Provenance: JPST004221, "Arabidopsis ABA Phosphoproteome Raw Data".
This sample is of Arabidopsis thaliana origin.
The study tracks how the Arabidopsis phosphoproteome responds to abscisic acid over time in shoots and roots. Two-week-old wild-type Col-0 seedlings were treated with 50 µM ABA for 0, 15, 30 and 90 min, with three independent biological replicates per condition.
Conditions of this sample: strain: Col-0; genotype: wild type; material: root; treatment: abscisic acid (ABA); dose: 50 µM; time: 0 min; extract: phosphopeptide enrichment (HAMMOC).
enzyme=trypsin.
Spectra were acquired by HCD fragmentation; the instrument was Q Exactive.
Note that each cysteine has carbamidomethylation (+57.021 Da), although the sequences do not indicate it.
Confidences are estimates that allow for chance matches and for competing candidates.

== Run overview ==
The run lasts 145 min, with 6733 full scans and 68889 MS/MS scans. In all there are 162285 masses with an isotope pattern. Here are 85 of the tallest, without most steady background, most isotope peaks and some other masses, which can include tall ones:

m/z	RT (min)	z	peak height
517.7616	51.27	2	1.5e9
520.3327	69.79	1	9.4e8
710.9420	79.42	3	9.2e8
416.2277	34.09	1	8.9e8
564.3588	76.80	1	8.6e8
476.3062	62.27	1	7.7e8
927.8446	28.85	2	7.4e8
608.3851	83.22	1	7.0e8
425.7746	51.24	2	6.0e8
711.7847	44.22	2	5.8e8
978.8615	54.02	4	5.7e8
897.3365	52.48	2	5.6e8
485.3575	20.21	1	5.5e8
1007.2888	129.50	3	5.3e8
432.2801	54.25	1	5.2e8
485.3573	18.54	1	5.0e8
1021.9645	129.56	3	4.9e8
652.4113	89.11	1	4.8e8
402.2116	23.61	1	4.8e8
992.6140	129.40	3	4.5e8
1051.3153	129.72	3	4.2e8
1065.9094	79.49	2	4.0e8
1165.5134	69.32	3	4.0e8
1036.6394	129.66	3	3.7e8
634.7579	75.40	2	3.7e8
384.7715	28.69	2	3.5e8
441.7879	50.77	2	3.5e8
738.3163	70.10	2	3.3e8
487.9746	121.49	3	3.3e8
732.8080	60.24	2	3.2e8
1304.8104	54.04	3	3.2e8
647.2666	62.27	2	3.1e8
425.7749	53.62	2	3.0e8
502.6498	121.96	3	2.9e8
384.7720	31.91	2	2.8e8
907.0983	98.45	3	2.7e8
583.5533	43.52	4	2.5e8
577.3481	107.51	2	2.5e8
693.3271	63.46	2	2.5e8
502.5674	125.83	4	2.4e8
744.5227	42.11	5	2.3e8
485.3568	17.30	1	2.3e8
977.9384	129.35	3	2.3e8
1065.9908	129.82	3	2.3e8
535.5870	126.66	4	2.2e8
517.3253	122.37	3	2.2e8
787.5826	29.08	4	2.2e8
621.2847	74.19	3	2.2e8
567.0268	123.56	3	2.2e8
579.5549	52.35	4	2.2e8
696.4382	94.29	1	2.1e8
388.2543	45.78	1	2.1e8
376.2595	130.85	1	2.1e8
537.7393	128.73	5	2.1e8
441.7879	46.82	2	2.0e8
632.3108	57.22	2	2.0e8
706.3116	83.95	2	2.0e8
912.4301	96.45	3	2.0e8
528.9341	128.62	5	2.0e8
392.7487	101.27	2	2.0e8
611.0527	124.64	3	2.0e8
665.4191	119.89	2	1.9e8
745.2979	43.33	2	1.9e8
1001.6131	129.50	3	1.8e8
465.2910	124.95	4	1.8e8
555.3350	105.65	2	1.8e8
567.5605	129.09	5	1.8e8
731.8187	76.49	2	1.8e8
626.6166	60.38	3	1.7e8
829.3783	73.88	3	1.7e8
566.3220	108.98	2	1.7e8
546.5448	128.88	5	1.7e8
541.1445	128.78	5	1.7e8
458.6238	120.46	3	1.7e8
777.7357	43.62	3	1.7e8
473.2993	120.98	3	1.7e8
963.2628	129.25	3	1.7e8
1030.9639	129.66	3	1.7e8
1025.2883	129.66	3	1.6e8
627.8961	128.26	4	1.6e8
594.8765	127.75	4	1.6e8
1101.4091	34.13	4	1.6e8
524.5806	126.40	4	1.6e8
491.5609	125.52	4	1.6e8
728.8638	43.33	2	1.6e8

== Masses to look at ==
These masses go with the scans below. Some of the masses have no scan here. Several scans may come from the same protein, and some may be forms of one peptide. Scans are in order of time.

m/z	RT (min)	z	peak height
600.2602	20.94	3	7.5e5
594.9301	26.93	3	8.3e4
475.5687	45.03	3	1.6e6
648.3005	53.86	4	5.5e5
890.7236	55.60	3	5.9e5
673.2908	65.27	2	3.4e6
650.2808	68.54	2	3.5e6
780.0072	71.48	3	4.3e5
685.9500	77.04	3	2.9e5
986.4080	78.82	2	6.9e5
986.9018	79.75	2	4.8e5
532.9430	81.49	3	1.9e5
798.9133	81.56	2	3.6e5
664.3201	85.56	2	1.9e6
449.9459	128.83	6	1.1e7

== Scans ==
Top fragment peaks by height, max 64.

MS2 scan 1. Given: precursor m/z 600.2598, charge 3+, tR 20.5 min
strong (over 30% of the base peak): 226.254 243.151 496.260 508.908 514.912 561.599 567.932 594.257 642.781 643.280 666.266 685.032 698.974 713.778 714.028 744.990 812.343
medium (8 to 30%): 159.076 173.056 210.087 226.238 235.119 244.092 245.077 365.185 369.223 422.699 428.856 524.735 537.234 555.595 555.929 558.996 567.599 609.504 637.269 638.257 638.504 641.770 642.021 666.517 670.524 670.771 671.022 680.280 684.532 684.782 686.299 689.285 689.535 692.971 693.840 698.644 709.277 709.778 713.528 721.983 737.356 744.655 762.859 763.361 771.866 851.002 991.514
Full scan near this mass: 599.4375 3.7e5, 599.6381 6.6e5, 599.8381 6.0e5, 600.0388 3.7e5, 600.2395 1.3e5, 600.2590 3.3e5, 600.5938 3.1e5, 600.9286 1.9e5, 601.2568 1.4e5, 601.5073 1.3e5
Potential peptides:
* GTS(+79.97)SGSNHPHQM(+15.99)LPPR (fair, 80%)
* GTSS(+79.97)GSNHPHQM(+15.99)LPPR (speculative, 5%)
The doubt is over which residue is modified.
Marked peaks (best match): b2 = 159.076; y3 = 369.223; y8^2+ = 496.260; prec-H3PO4^3+ = 567.599; prec-H2O^3+ = 594.257; y12^2+ = 693.840; y13^2+ = 737.356; y14-H3PO4^2+ = 771.866; y14-NH3^2+ = 812.343; y8 = 991.514

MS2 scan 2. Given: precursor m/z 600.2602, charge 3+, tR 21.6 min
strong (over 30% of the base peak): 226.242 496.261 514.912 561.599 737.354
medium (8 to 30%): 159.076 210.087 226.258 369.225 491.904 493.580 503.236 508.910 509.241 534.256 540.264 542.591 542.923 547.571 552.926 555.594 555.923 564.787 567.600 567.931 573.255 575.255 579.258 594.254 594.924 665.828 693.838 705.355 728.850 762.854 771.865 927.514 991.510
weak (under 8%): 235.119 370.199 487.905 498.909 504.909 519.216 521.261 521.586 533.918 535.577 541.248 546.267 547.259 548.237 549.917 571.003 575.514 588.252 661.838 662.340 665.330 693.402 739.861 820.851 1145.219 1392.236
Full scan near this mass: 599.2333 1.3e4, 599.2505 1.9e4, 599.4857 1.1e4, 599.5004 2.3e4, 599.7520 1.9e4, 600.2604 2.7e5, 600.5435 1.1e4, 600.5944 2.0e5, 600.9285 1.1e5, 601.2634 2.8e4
Potential peptides:
* GTS(+79.97)SGSNHPHQM(+15.99)LPPR (good, 85%)
Marked peaks: b2 = 159.076; y3 = 369.225; y13^3+ = 491.904; y8^2+ = 496.261; y14^3+ = 547.571; y9^2+ = 564.787; prec-H3PO4^3+ = 567.600; prec-H3PO4^3+ isotope = 567.931; prec-H2O^3+ = 594.254; y12-CH4SO^2+ = 661.838; y12-CH4SO^2+ isotope = 662.340; y11^2+ = 665.330; y6-CH4SO = 693.402; y12^2+ = 693.838; y13-CH4SO^2+ = 705.355; y13^2+ = 737.354; y14-H3PO4^2+ = 771.865; y14^2+ = 820.851; y8-CH4SO = 927.514; y8 = 991.510

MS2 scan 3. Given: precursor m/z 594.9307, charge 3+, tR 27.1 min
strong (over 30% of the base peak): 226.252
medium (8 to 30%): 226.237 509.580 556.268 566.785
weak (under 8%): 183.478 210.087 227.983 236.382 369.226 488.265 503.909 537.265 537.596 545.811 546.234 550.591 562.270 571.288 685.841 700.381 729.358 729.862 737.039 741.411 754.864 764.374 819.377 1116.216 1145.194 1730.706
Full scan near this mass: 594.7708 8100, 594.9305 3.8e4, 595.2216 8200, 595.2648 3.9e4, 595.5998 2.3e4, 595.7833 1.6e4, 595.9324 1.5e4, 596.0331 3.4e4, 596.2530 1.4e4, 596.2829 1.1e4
Against scan 2, this peptide measures about 15.99 Da lighter. Recurring here: scan 2's y3. Moved by the same mass, divided by the ion's charge: that scan's y8^2+ to 488.265, y12^2+ to 685.841, y13^2+ to 729.358.
Potential peptides:
* GTS(+79.97)SGSNHPHQMLPPR (tentative, 55%)
* GT(+79.97)SSGSNHPHQMLPPR (speculative, 30%)
The doubt is over which residue is modified.
Marked peaks (best match): y3 = 369.226; y8^2+ = 488.265; prec-H3PO4^3+ = 562.270; y12^2+ = 685.841; y13^2+ = 729.358; y13^2+ isotope = 729.862; y6 = 741.411

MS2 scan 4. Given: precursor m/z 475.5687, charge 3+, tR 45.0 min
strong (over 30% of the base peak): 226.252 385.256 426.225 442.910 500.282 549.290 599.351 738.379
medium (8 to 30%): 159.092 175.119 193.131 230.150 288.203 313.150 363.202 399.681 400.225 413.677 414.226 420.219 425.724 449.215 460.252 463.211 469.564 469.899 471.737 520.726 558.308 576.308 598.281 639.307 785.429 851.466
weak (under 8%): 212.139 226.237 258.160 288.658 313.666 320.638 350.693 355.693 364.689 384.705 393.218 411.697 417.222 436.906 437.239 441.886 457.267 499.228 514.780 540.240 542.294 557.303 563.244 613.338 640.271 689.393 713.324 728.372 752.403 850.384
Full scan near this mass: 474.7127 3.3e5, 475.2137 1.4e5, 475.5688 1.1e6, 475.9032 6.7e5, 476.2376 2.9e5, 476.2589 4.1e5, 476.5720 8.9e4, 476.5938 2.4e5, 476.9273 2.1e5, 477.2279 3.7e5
Potential peptides:
* TKS(+79.97)DKWVDPIR (firm, 99%)
Marked peaks: Imm-W = 159.092; y1 = 175.119; y3^2+ = 193.131; b2-H2O = 212.139; b2 = 230.150; y2 = 288.203; b5^2+ = 320.638; b6-H3PO4^2+ = 364.689; y6-NH3^2+ = 384.705; y3 = 385.256; y6^2+ = 393.218; b6^2+ = 413.677; b7-H3PO4^2+ = 414.226; y10^3+ = 441.886; prec-H3PO4^3+ = 442.910; y7^2+ = 457.267; b7^2+ = 463.211; prec-H2O^3+ = 469.564; prec-H2O^3+ isotope = 469.899; b8-H3PO4^2+ = 471.737; y4 = 500.282; y8^2+ = 514.780; b8^2+ = 520.726; b5-H3PO4 = 542.294; y9-H3PO4^2+ = 549.290; y9^2+ = 598.281; y5 = 599.351; y10-H3PO4^2+ = 613.338; b5 = 640.271; b6-H3PO4 = 728.372; y6 = 785.429
Probably mixed in: STVHDVVLVGGSTR, 3+, precursor 476.26. Ions: y4 = 420.219; b5 = 540.240; y6 = 576.308; b6 = 639.307; y7 = 689.393; b7 = 738.379; b8 = 851.466

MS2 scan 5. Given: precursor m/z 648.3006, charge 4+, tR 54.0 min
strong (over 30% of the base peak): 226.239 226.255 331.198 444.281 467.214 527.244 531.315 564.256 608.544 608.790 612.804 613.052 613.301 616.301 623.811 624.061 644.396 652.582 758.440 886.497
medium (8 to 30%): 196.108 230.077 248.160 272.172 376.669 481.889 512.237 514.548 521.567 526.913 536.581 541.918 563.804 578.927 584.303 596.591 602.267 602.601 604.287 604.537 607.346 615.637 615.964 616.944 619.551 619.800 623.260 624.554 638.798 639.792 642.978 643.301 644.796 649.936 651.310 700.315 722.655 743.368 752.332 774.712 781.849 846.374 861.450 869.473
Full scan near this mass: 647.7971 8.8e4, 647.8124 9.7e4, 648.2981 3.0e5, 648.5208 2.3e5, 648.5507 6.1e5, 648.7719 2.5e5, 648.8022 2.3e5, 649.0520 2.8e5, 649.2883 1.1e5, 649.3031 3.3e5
Potential peptides:
* TS(+79.97)PPKS(+79.97)PAHLHNNYQNLSPVTK (tentative, 55%)
* T(+79.97)SPPKS(+79.97)PAHLHNNYQNLSPVTK (speculative, 10%)
* T(+79.97)S(+79.97)PPKSPAHLHNNYQNLSPVTK (speculative, 10%)
* TSPPKS(+79.97)PAHLHNNY(+79.97)QNLSPVTK (speculative, 5%)
The doubt is over which residue is modified.
Marked peaks (best match): y2 = 248.160; y4 = 444.281; b13^3+ = 514.548; y5 = 531.315; prec-H3PO4^4+ = 623.811; prec-H3PO4^4+ isotope = 624.061; y6 = 644.396; y7 = 758.440; y20^3+ = 774.712; y8-NH3 = 869.473; y8 = 886.497

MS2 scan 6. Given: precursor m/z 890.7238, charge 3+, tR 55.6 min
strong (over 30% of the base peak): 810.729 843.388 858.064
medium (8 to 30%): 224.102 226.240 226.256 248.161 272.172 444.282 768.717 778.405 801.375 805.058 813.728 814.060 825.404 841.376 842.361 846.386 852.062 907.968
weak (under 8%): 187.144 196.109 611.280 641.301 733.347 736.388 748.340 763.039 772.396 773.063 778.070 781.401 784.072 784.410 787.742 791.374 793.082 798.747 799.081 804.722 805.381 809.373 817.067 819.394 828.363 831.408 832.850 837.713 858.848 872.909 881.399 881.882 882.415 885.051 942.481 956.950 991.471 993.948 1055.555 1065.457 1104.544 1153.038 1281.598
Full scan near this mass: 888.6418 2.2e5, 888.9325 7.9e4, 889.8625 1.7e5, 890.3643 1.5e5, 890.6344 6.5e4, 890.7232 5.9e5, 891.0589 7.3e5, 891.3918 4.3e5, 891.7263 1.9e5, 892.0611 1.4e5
Potential peptides:
* TS(+79.97)PPKS(+79.97)PAHLHNNYQNLS(+79.97)PVTK (tentative, 50%)
* T(+79.97)SPPKS(+79.97)PAHLHNNYQNLS(+79.97)PVTK (speculative, 35%)
The doubt is over which residue is modified.
Marked peaks (best match): y2 = 248.161; y4 = 444.282; y5 = 611.280; y20^3+ = 801.375; b8-H3PO4 = 828.363; prec-H3PO4^3+ = 858.064; y14^2+ = 872.909; prec-NH3^3+ = 885.051; y16-H3PO4^2+ = 907.968; y16^2+ = 956.950; y17-H3PO4^2+ = 991.471; y19^2+ = 1153.038

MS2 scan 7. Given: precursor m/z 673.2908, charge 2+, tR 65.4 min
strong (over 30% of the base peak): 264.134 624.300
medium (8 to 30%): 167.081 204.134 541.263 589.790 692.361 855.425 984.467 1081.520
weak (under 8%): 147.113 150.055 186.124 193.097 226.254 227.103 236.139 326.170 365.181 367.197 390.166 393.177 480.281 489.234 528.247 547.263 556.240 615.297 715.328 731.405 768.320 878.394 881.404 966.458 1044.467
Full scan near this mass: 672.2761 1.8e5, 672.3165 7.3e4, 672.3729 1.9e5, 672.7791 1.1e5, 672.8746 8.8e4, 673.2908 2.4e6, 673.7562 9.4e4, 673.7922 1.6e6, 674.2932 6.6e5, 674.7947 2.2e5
Potential peptides:
* S(+79.97)PPEYPDLYGK (firm, 99%)
Marked peaks: y1 = 147.113; b2-H3PO4 = 167.081; y2-H2O = 186.124; y2 = 204.134; PE internal = 227.103; b3-H3PO4 = 264.134; PDL internal = 326.170; y3 = 367.197; PEY internal = 390.166; b4-H3PO4 = 393.177; y4 = 480.281; YPDL internal = 489.234; y9^2+ = 541.263; b5-H3PO4 = 556.240; y10^2+ = 589.790; prec-H3PO4^2+ = 624.300; y6 = 692.361; PEYPDL internal = 715.328; b7-H3PO4 = 768.320; y7 = 855.425; b8-H3PO4 = 881.404; y8-H2O = 966.458; y8 = 984.467; b9-H3PO4 = 1044.467; y9 = 1081.520

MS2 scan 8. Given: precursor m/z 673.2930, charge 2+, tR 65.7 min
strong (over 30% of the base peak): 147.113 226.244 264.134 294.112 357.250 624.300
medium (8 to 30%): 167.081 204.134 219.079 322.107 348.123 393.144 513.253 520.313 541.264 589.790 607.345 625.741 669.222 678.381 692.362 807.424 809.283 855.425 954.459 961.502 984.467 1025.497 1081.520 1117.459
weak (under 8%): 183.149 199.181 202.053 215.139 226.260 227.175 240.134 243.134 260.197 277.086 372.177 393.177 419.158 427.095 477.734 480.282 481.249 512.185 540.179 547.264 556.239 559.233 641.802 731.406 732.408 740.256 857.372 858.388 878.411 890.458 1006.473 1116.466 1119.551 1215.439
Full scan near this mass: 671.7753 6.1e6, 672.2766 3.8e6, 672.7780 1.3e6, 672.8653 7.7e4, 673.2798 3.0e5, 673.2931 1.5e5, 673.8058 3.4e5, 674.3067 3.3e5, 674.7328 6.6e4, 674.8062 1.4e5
The same precursor as scan 7 and at about the same time. Shared peaks include scan 7's y2, y4, y6, y7, y8, y9, y9^2+ and y10^2+.
Potential peptides:
* S(+79.97)PPEYPDLYGK (firm, 99%)
Marked peaks: y1 = 147.113; b2-H3PO4 = 167.081; y2 = 204.134; b3-H3PO4 = 264.134; b4-H3PO4 = 393.177; y4 = 480.282; y9^2+ = 541.264; b5-H3PO4 = 556.239; y10^2+ = 589.790; prec-H3PO4^2+ = 624.300; y6 = 692.362; y7 = 855.425; y8 = 984.467; y9 = 1081.520

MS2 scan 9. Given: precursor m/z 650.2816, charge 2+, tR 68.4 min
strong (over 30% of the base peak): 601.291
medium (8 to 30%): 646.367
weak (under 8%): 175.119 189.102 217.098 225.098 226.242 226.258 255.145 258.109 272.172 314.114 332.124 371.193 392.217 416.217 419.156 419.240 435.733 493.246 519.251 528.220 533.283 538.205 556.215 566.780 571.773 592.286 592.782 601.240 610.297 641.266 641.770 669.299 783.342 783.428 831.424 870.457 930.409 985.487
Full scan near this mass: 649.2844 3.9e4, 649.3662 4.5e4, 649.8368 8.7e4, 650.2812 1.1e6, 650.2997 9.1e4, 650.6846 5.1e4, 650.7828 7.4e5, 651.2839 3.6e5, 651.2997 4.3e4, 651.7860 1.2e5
Potential peptides:
* S(+79.97)FDSHLNFPR (firm, 99%)
Marked peaks: y1 = 175.119; b2-H3PO4 = 217.098; SH internal = 225.098; y2-NH3 = 255.145; y2 = 272.172; b3-H3PO4 = 332.124; y6^2+ = 392.217; b4-H3PO4 = 419.156; y3 = 419.240; y7^2+ = 435.733; y8^2+ = 493.246; y4 = 533.283; b5-H3PO4 = 556.215; y9^2+ = 566.780; prec-H3PO4^2+ = 601.291; prec-NH3^2+ = 641.770; y5 = 646.367; b6-H3PO4 = 669.299; b7-H3PO4 = 783.342; y6 = 783.428; y7 = 870.457; b8-H3PO4 = 930.409; y8 = 985.487

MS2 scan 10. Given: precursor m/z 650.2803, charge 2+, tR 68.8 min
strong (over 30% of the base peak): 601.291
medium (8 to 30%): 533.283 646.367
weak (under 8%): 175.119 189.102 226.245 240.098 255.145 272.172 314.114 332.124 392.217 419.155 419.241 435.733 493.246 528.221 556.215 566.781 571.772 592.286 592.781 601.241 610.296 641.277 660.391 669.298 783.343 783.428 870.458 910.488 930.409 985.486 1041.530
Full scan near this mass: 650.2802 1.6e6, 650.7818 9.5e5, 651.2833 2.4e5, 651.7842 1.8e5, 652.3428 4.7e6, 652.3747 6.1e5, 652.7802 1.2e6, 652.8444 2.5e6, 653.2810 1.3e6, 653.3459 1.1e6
Same precursor as scan 9 and at about the same time. Shared peaks include that scan's y5, y6, y6^2+, y7, y7^2+, y8, y8^2+ and y9^2+.
Potential peptides:
* S(+79.97)FDSHLNFPR (firm, 99%)
Marked peaks: y1 = 175.119; y2-NH3 = 255.145; y2 = 272.172; b3-H3PO4 = 332.124; y6^2+ = 392.217; b4-H3PO4 = 419.155; y3 = 419.241; y7^2+ = 435.733; y8^2+ = 493.246; y4 = 533.283; b5-H3PO4 = 556.215; y9^2+ = 566.781; prec-H3PO4^2+ = 601.291; prec-H2O^2+ = 641.277; y5 = 646.367; b6-H3PO4 = 669.298; b7-H3PO4 = 783.343; y6 = 783.428; y7 = 870.458; b8-H3PO4 = 930.409; y8 = 985.486

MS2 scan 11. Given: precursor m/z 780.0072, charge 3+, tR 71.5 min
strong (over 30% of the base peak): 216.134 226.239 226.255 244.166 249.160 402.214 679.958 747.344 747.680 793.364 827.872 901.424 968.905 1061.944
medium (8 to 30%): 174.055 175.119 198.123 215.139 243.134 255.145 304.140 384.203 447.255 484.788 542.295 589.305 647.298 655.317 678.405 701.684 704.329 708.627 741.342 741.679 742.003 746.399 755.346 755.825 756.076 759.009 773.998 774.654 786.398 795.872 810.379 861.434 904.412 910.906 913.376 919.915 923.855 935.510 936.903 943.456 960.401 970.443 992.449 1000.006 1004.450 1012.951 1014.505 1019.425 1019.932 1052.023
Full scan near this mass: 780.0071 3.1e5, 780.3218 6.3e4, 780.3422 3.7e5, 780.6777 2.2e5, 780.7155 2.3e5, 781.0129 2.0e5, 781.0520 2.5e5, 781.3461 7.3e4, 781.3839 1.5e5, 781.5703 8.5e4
Potential peptides:
* SKWPSS(+79.97)PHDM(+15.99)DLDGLENSVK (good, 90%)
Marked peaks: b2-H2O = 198.123; b2 = 216.134; b3-H2O = 384.203; b3 = 402.214; y4 = 447.255; b6-H3PO4 = 655.317; y7 = 746.399; prec-H3PO4^3+ = 747.344; prec-H3PO4^3+ isotope = 747.680; prec-H2O^3+ = 773.998; y14^2+ = 793.364; y15-H3PO4^2+ = 827.872; y8 = 861.434; y17-H3PO4^2+ = 919.915; y17-CH4SO^2+ = 936.903; y17^2+ = 968.905; b9-H3PO4 = 1004.450; y18-H3PO4^2+ = 1012.951; y18^2+ = 1061.944

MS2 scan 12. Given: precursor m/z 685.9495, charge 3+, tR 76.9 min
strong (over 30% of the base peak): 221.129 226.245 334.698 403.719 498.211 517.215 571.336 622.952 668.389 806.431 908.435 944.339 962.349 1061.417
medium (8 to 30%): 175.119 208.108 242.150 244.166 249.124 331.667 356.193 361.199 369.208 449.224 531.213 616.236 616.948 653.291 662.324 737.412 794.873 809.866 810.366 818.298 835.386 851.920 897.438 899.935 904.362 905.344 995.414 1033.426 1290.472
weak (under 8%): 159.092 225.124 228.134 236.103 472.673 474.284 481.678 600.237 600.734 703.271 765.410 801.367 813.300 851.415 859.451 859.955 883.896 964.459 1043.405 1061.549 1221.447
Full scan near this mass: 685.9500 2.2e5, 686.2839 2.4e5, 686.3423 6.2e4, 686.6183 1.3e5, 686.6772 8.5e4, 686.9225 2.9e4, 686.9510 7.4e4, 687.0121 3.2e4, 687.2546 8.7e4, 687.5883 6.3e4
Potential peptides:
* TFDDHSDSGVCS(+79.97)PPLWR (firm, 99%)
Marked peaks: Imm-W = 159.092; y1 = 175.119; a2 = 221.129; b2 = 249.124; y5^2+ = 334.698; y2 = 361.199; y6-H3PO4^2+ = 369.208; y7-H3PO4^2+ = 449.224; b9-H2O^2+ = 472.673; y3 = 474.284; b9^2+ = 481.678; y7^2+ = 498.211; b10^2+ = 531.213; y4 = 571.336; b5 = 616.236; prec-H3PO4^3+ = 653.291; y5 = 668.389; b6 = 703.271; y6-H3PO4 = 737.412; b7 = 818.298; y6 = 835.386; y7-H3PO4 = 897.438; y15^2+ = 904.362; b9-H2O = 944.339; b9 = 962.349; y7 = 995.414; a10 = 1033.426; b10-H2O = 1043.405; b10 = 1061.417; b11 = 1221.447; b12-H3PO4 = 1290.472

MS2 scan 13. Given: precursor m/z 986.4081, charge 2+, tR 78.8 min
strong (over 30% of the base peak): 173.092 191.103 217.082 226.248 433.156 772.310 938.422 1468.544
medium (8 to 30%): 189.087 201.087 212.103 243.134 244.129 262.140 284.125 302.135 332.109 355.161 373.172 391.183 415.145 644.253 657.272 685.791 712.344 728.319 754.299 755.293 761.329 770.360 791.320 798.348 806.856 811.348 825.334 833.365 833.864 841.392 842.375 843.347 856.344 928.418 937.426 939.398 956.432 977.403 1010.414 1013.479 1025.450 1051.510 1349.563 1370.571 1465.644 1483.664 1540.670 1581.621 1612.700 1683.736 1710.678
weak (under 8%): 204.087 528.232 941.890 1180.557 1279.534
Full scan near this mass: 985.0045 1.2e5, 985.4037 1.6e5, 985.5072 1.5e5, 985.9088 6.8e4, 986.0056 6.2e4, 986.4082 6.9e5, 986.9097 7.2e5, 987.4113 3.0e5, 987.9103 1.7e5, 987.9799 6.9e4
Potential peptides:
* SEDTPNGAALST(+79.97)DEIEATA (tentative, 50%)
* SEDTPNGAALS(+79.97)TDEIEATA (tentative, 50%)
The doubt is over which residue is modified.
Marked peaks (best match): y2-H2O = 173.092; a2 = 189.087; y2 = 191.103; EA internal = 201.087; PN internal = 212.103; b2 = 217.082; EI internal = 243.134; y3-H2O = 244.129; y3 = 262.140; EAT-H2O internal = 284.125; EAT internal = 302.135; b3 = 332.109; y4-H2O = 373.172; y4 = 391.183; b4-H2O = 415.145; b4 = 433.156; b6 = 644.253; b8-H2O = 754.299; b8 = 772.310; b9-H2O = 825.334; b9 = 843.347; prec-H3PO4^2+ = 937.426; b10-H2O = 938.422; b10-NH3 = 939.398; b10 = 956.432; prec-H2O^2+ = 977.403; b11-H2O = 1025.450; b14-H3PO4 = 1370.571; b14 = 1468.544; b15-H3PO4 = 1483.664; b15 = 1581.621; b16-H3PO4 = 1612.700; b17-H3PO4 = 1683.736; b16 = 1710.678

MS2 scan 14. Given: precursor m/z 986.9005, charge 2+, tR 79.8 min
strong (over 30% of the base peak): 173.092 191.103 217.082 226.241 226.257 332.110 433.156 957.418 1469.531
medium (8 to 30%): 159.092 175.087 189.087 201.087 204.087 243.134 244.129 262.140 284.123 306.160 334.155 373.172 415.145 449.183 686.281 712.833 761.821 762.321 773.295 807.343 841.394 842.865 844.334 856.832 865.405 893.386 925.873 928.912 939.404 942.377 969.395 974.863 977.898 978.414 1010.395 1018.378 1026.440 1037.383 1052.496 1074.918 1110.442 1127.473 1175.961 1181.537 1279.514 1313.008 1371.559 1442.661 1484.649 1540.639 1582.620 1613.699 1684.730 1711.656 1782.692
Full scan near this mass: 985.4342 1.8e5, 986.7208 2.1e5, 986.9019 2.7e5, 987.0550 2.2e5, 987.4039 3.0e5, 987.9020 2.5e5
Potential peptides:
* SEDTPN(+0.98)GAALS(+79.97)TDEIEATA (fair, 75%)
Marked peaks: y2-H2O = 173.092; a2 = 189.087; y2 = 191.103; EA internal = 201.087; b2 = 217.082; EI internal = 243.134; y3-H2O = 244.129; y3 = 262.140; b3 = 332.110; y4-H2O = 373.172; b4-H2O = 415.145; b4 = 433.156; b8 = 773.295; b9 = 844.334; b10-H2O = 939.404; b10 = 957.418; prec-H2O^2+ = 977.898; b11-H3PO4 = 1026.440; b12-H3PO4 = 1127.473; b14-H3PO4 = 1371.559; y15-H3PO4 = 1442.661; b14 = 1469.531; b15-H3PO4 = 1484.649; y15 = 1540.639; b15 = 1582.620; b16-H3PO4 = 1613.699; b17-H3PO4 = 1684.730; b16 = 1711.656; b17 = 1782.692

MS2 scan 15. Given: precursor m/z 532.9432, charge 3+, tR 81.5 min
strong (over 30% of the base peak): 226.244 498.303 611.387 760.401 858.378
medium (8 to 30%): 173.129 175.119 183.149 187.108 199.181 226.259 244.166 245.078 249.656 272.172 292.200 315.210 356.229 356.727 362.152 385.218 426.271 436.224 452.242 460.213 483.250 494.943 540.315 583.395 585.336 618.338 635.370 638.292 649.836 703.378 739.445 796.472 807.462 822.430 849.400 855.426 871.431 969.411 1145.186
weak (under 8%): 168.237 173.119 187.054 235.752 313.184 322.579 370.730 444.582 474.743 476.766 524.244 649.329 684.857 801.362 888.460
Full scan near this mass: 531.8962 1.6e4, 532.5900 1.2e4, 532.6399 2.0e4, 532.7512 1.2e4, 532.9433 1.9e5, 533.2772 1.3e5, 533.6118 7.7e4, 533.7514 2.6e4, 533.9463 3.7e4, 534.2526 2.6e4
Potential peptides:
* IRDLLQGYNLS(+79.97)PK (firm, 99%)
Marked peaks: y2 = 244.166; b4^2+ = 249.656; y3-H3PO4 = 313.184; b3 = 385.218; y4-H3PO4 = 426.271; b4 = 498.303; y4 = 524.244; y5-H3PO4 = 540.315; a5 = 583.395; b5 = 611.387; y5 = 638.292; y6-H3PO4 = 703.378; b6 = 739.445; y7-H3PO4 = 760.401; b7 = 796.472; y6 = 801.362; y7 = 858.378; y8-H3PO4 = 888.460; y8-NH3 = 969.411

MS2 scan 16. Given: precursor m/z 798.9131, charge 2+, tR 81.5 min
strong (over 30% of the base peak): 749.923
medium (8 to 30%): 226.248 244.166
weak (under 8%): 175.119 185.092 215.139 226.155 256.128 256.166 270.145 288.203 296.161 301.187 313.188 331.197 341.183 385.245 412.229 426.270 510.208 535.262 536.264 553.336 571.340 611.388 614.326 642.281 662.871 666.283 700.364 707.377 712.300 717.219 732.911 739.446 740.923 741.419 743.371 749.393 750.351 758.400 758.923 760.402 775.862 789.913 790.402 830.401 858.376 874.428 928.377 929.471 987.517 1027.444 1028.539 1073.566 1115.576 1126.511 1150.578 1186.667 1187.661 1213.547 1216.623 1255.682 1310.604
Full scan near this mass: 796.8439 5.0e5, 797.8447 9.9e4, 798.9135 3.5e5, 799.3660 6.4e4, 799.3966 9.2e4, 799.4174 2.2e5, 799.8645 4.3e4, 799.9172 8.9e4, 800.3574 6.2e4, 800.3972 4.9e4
The same neutral mass as scan 15, in a different charge state and at about the same time. Recurring here: scan 15's b5, b6, y2 and y7.
Potential peptides:
* IRDLLQGYNLS(+79.97)PK (good, 90%)
Marked peaks: y2-H2O = 226.155; y2 = 244.166; y3-H3PO4 = 313.188; y4-H3PO4 = 426.270; b5 = 611.388; b6 = 739.446; prec-H3PO4^2+ = 749.923; y7-H3PO4 = 760.402; prec-H2O^2+ = 789.913; prec-NH3^2+ = 790.402; y7 = 858.376; b9 = 1073.566; b10 = 1186.667; b10 isotope = 1187.661; b11-H3PO4 = 1255.682; y11-NH3 = 1310.604

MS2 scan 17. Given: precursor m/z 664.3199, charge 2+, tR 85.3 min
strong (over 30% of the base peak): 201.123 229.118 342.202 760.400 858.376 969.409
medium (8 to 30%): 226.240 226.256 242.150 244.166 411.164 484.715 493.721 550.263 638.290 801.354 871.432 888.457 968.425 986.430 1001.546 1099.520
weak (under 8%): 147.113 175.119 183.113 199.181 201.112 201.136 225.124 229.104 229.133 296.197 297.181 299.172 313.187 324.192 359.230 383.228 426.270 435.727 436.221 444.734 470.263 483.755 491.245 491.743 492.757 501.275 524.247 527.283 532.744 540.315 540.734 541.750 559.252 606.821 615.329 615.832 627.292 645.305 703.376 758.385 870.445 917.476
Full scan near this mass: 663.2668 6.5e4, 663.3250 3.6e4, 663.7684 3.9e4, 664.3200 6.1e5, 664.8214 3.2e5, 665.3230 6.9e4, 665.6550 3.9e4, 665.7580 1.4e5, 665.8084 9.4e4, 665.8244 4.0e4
Relative to scan 15, the neutral mass is about 269.18 Da lighter. The peaks in common include scan 15's y2, y4, y5, y6 and y7. Moved by the same mass: that scan's b4 to 229.118 (b2 here), b5 to 342.202 (b3 here), b6 to 470.263 (b4 here), b7 to 527.283 (b5 here).
Potential peptides:
* DLLQGYNLS(+79.97)PK (firm, 99%)
Marked peaks: y1 = 147.113; a2 = 201.123; b2 = 229.118; LQ internal = 242.150; y2 = 244.166; LQG internal = 299.172; y3-H3PO4 = 313.187; b3-H2O = 324.192; b3 = 342.202; y3 = 411.164; y4-H3PO4 = 426.270; y8-H3PO4^2+ = 444.734; b4 = 470.263; y8-H2O^2+ = 484.715; y8^2+ = 493.721; y9-H3PO4^2+ = 501.275; y4 = 524.247; b5 = 527.283; y5-H3PO4 = 540.315; y9-NH3^2+ = 541.750; y9^2+ = 550.263; prec-H3PO4^2+ = 615.329; prec-H3PO4^2+ isotope = 615.832; y5 = 638.290; y6-H3PO4 = 703.376; y7-H3PO4 = 760.400; y6 = 801.354; y7 = 858.376; y8-H3PO4 = 888.457; b8 = 917.476; y8-H2O = 968.425; y8-NH3 = 969.409; y8 = 986.430; y9-H3PO4 = 1001.546; y9 = 1099.520

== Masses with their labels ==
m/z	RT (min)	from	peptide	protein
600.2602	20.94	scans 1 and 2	GTS(+79.97)SGSNHPHQM(+15.99)LPPR	OBE2
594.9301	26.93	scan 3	GTS(+79.97)SGSNHPHQMLPPR (site uncertain)	OBE2
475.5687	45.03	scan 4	TKS(+79.97)DKWVDPIR	Uncharacterized protein (A0A178WDS0)
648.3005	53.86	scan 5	TS(+79.97)PPKS(+79.97)PAHLHNNYQNLSPVTK (site uncertain)	Uncharacterized protein (A0A178WDS0)
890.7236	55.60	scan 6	TS(+79.97)PPKS(+79.97)PAHLHNNYQNLS(+79.97)PVTK (site uncertain)	Uncharacterized protein (A0A178WDS0)
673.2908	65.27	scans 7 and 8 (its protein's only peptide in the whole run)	S(+79.97)PPEYPDLYGK	GG3 (rests on one peptide)
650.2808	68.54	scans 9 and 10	S(+79.97)FDSHLNFPR	Uncharacterized protein (A0A178WDS0)
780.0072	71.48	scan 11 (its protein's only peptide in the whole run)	SKWPSS(+79.97)PHDM(+15.99)DLDGLENSVK	MED33B (rests on one peptide)
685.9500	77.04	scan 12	TFDDHSDSGVCS(+79.97)PPLWR	Uncharacterized protein (A0A178WDS0)
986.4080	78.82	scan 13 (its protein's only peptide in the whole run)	SEDTPNGAALST(+79.97)DEIEATA (site uncertain)	hypothetical protein (A0A7G2DYR0) (rests on one peptide)
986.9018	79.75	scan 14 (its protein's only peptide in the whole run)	SEDTPN(+0.98)GAALS(+79.97)TDEIEATA (uncertain)	hypothetical protein (A0A7G2DYR0), if the peptide is right (rests on one peptide)
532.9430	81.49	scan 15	IRDLLQGYNLS(+79.97)PK	OBE2
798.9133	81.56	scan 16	IRDLLQGYNLS(+79.97)PK	OBE2
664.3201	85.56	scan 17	DLLQGYNLS(+79.97)PK	OBE2
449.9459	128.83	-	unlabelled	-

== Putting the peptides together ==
- Scans 1, 2, 3, 15, 16 and 17: 3 peptides of Protein OBERON 2 (OBE2, Q9LUB7). These scans cover residues 2-17 and 547-559 of its 574 residues.
- Scans 4, 5, 6, 9, 10 and 12: 4 peptides of Uncharacterized protein (At1g76980, A0A178WDS0). These scans cover residues 10-58 and 116-126 of its 258 residues.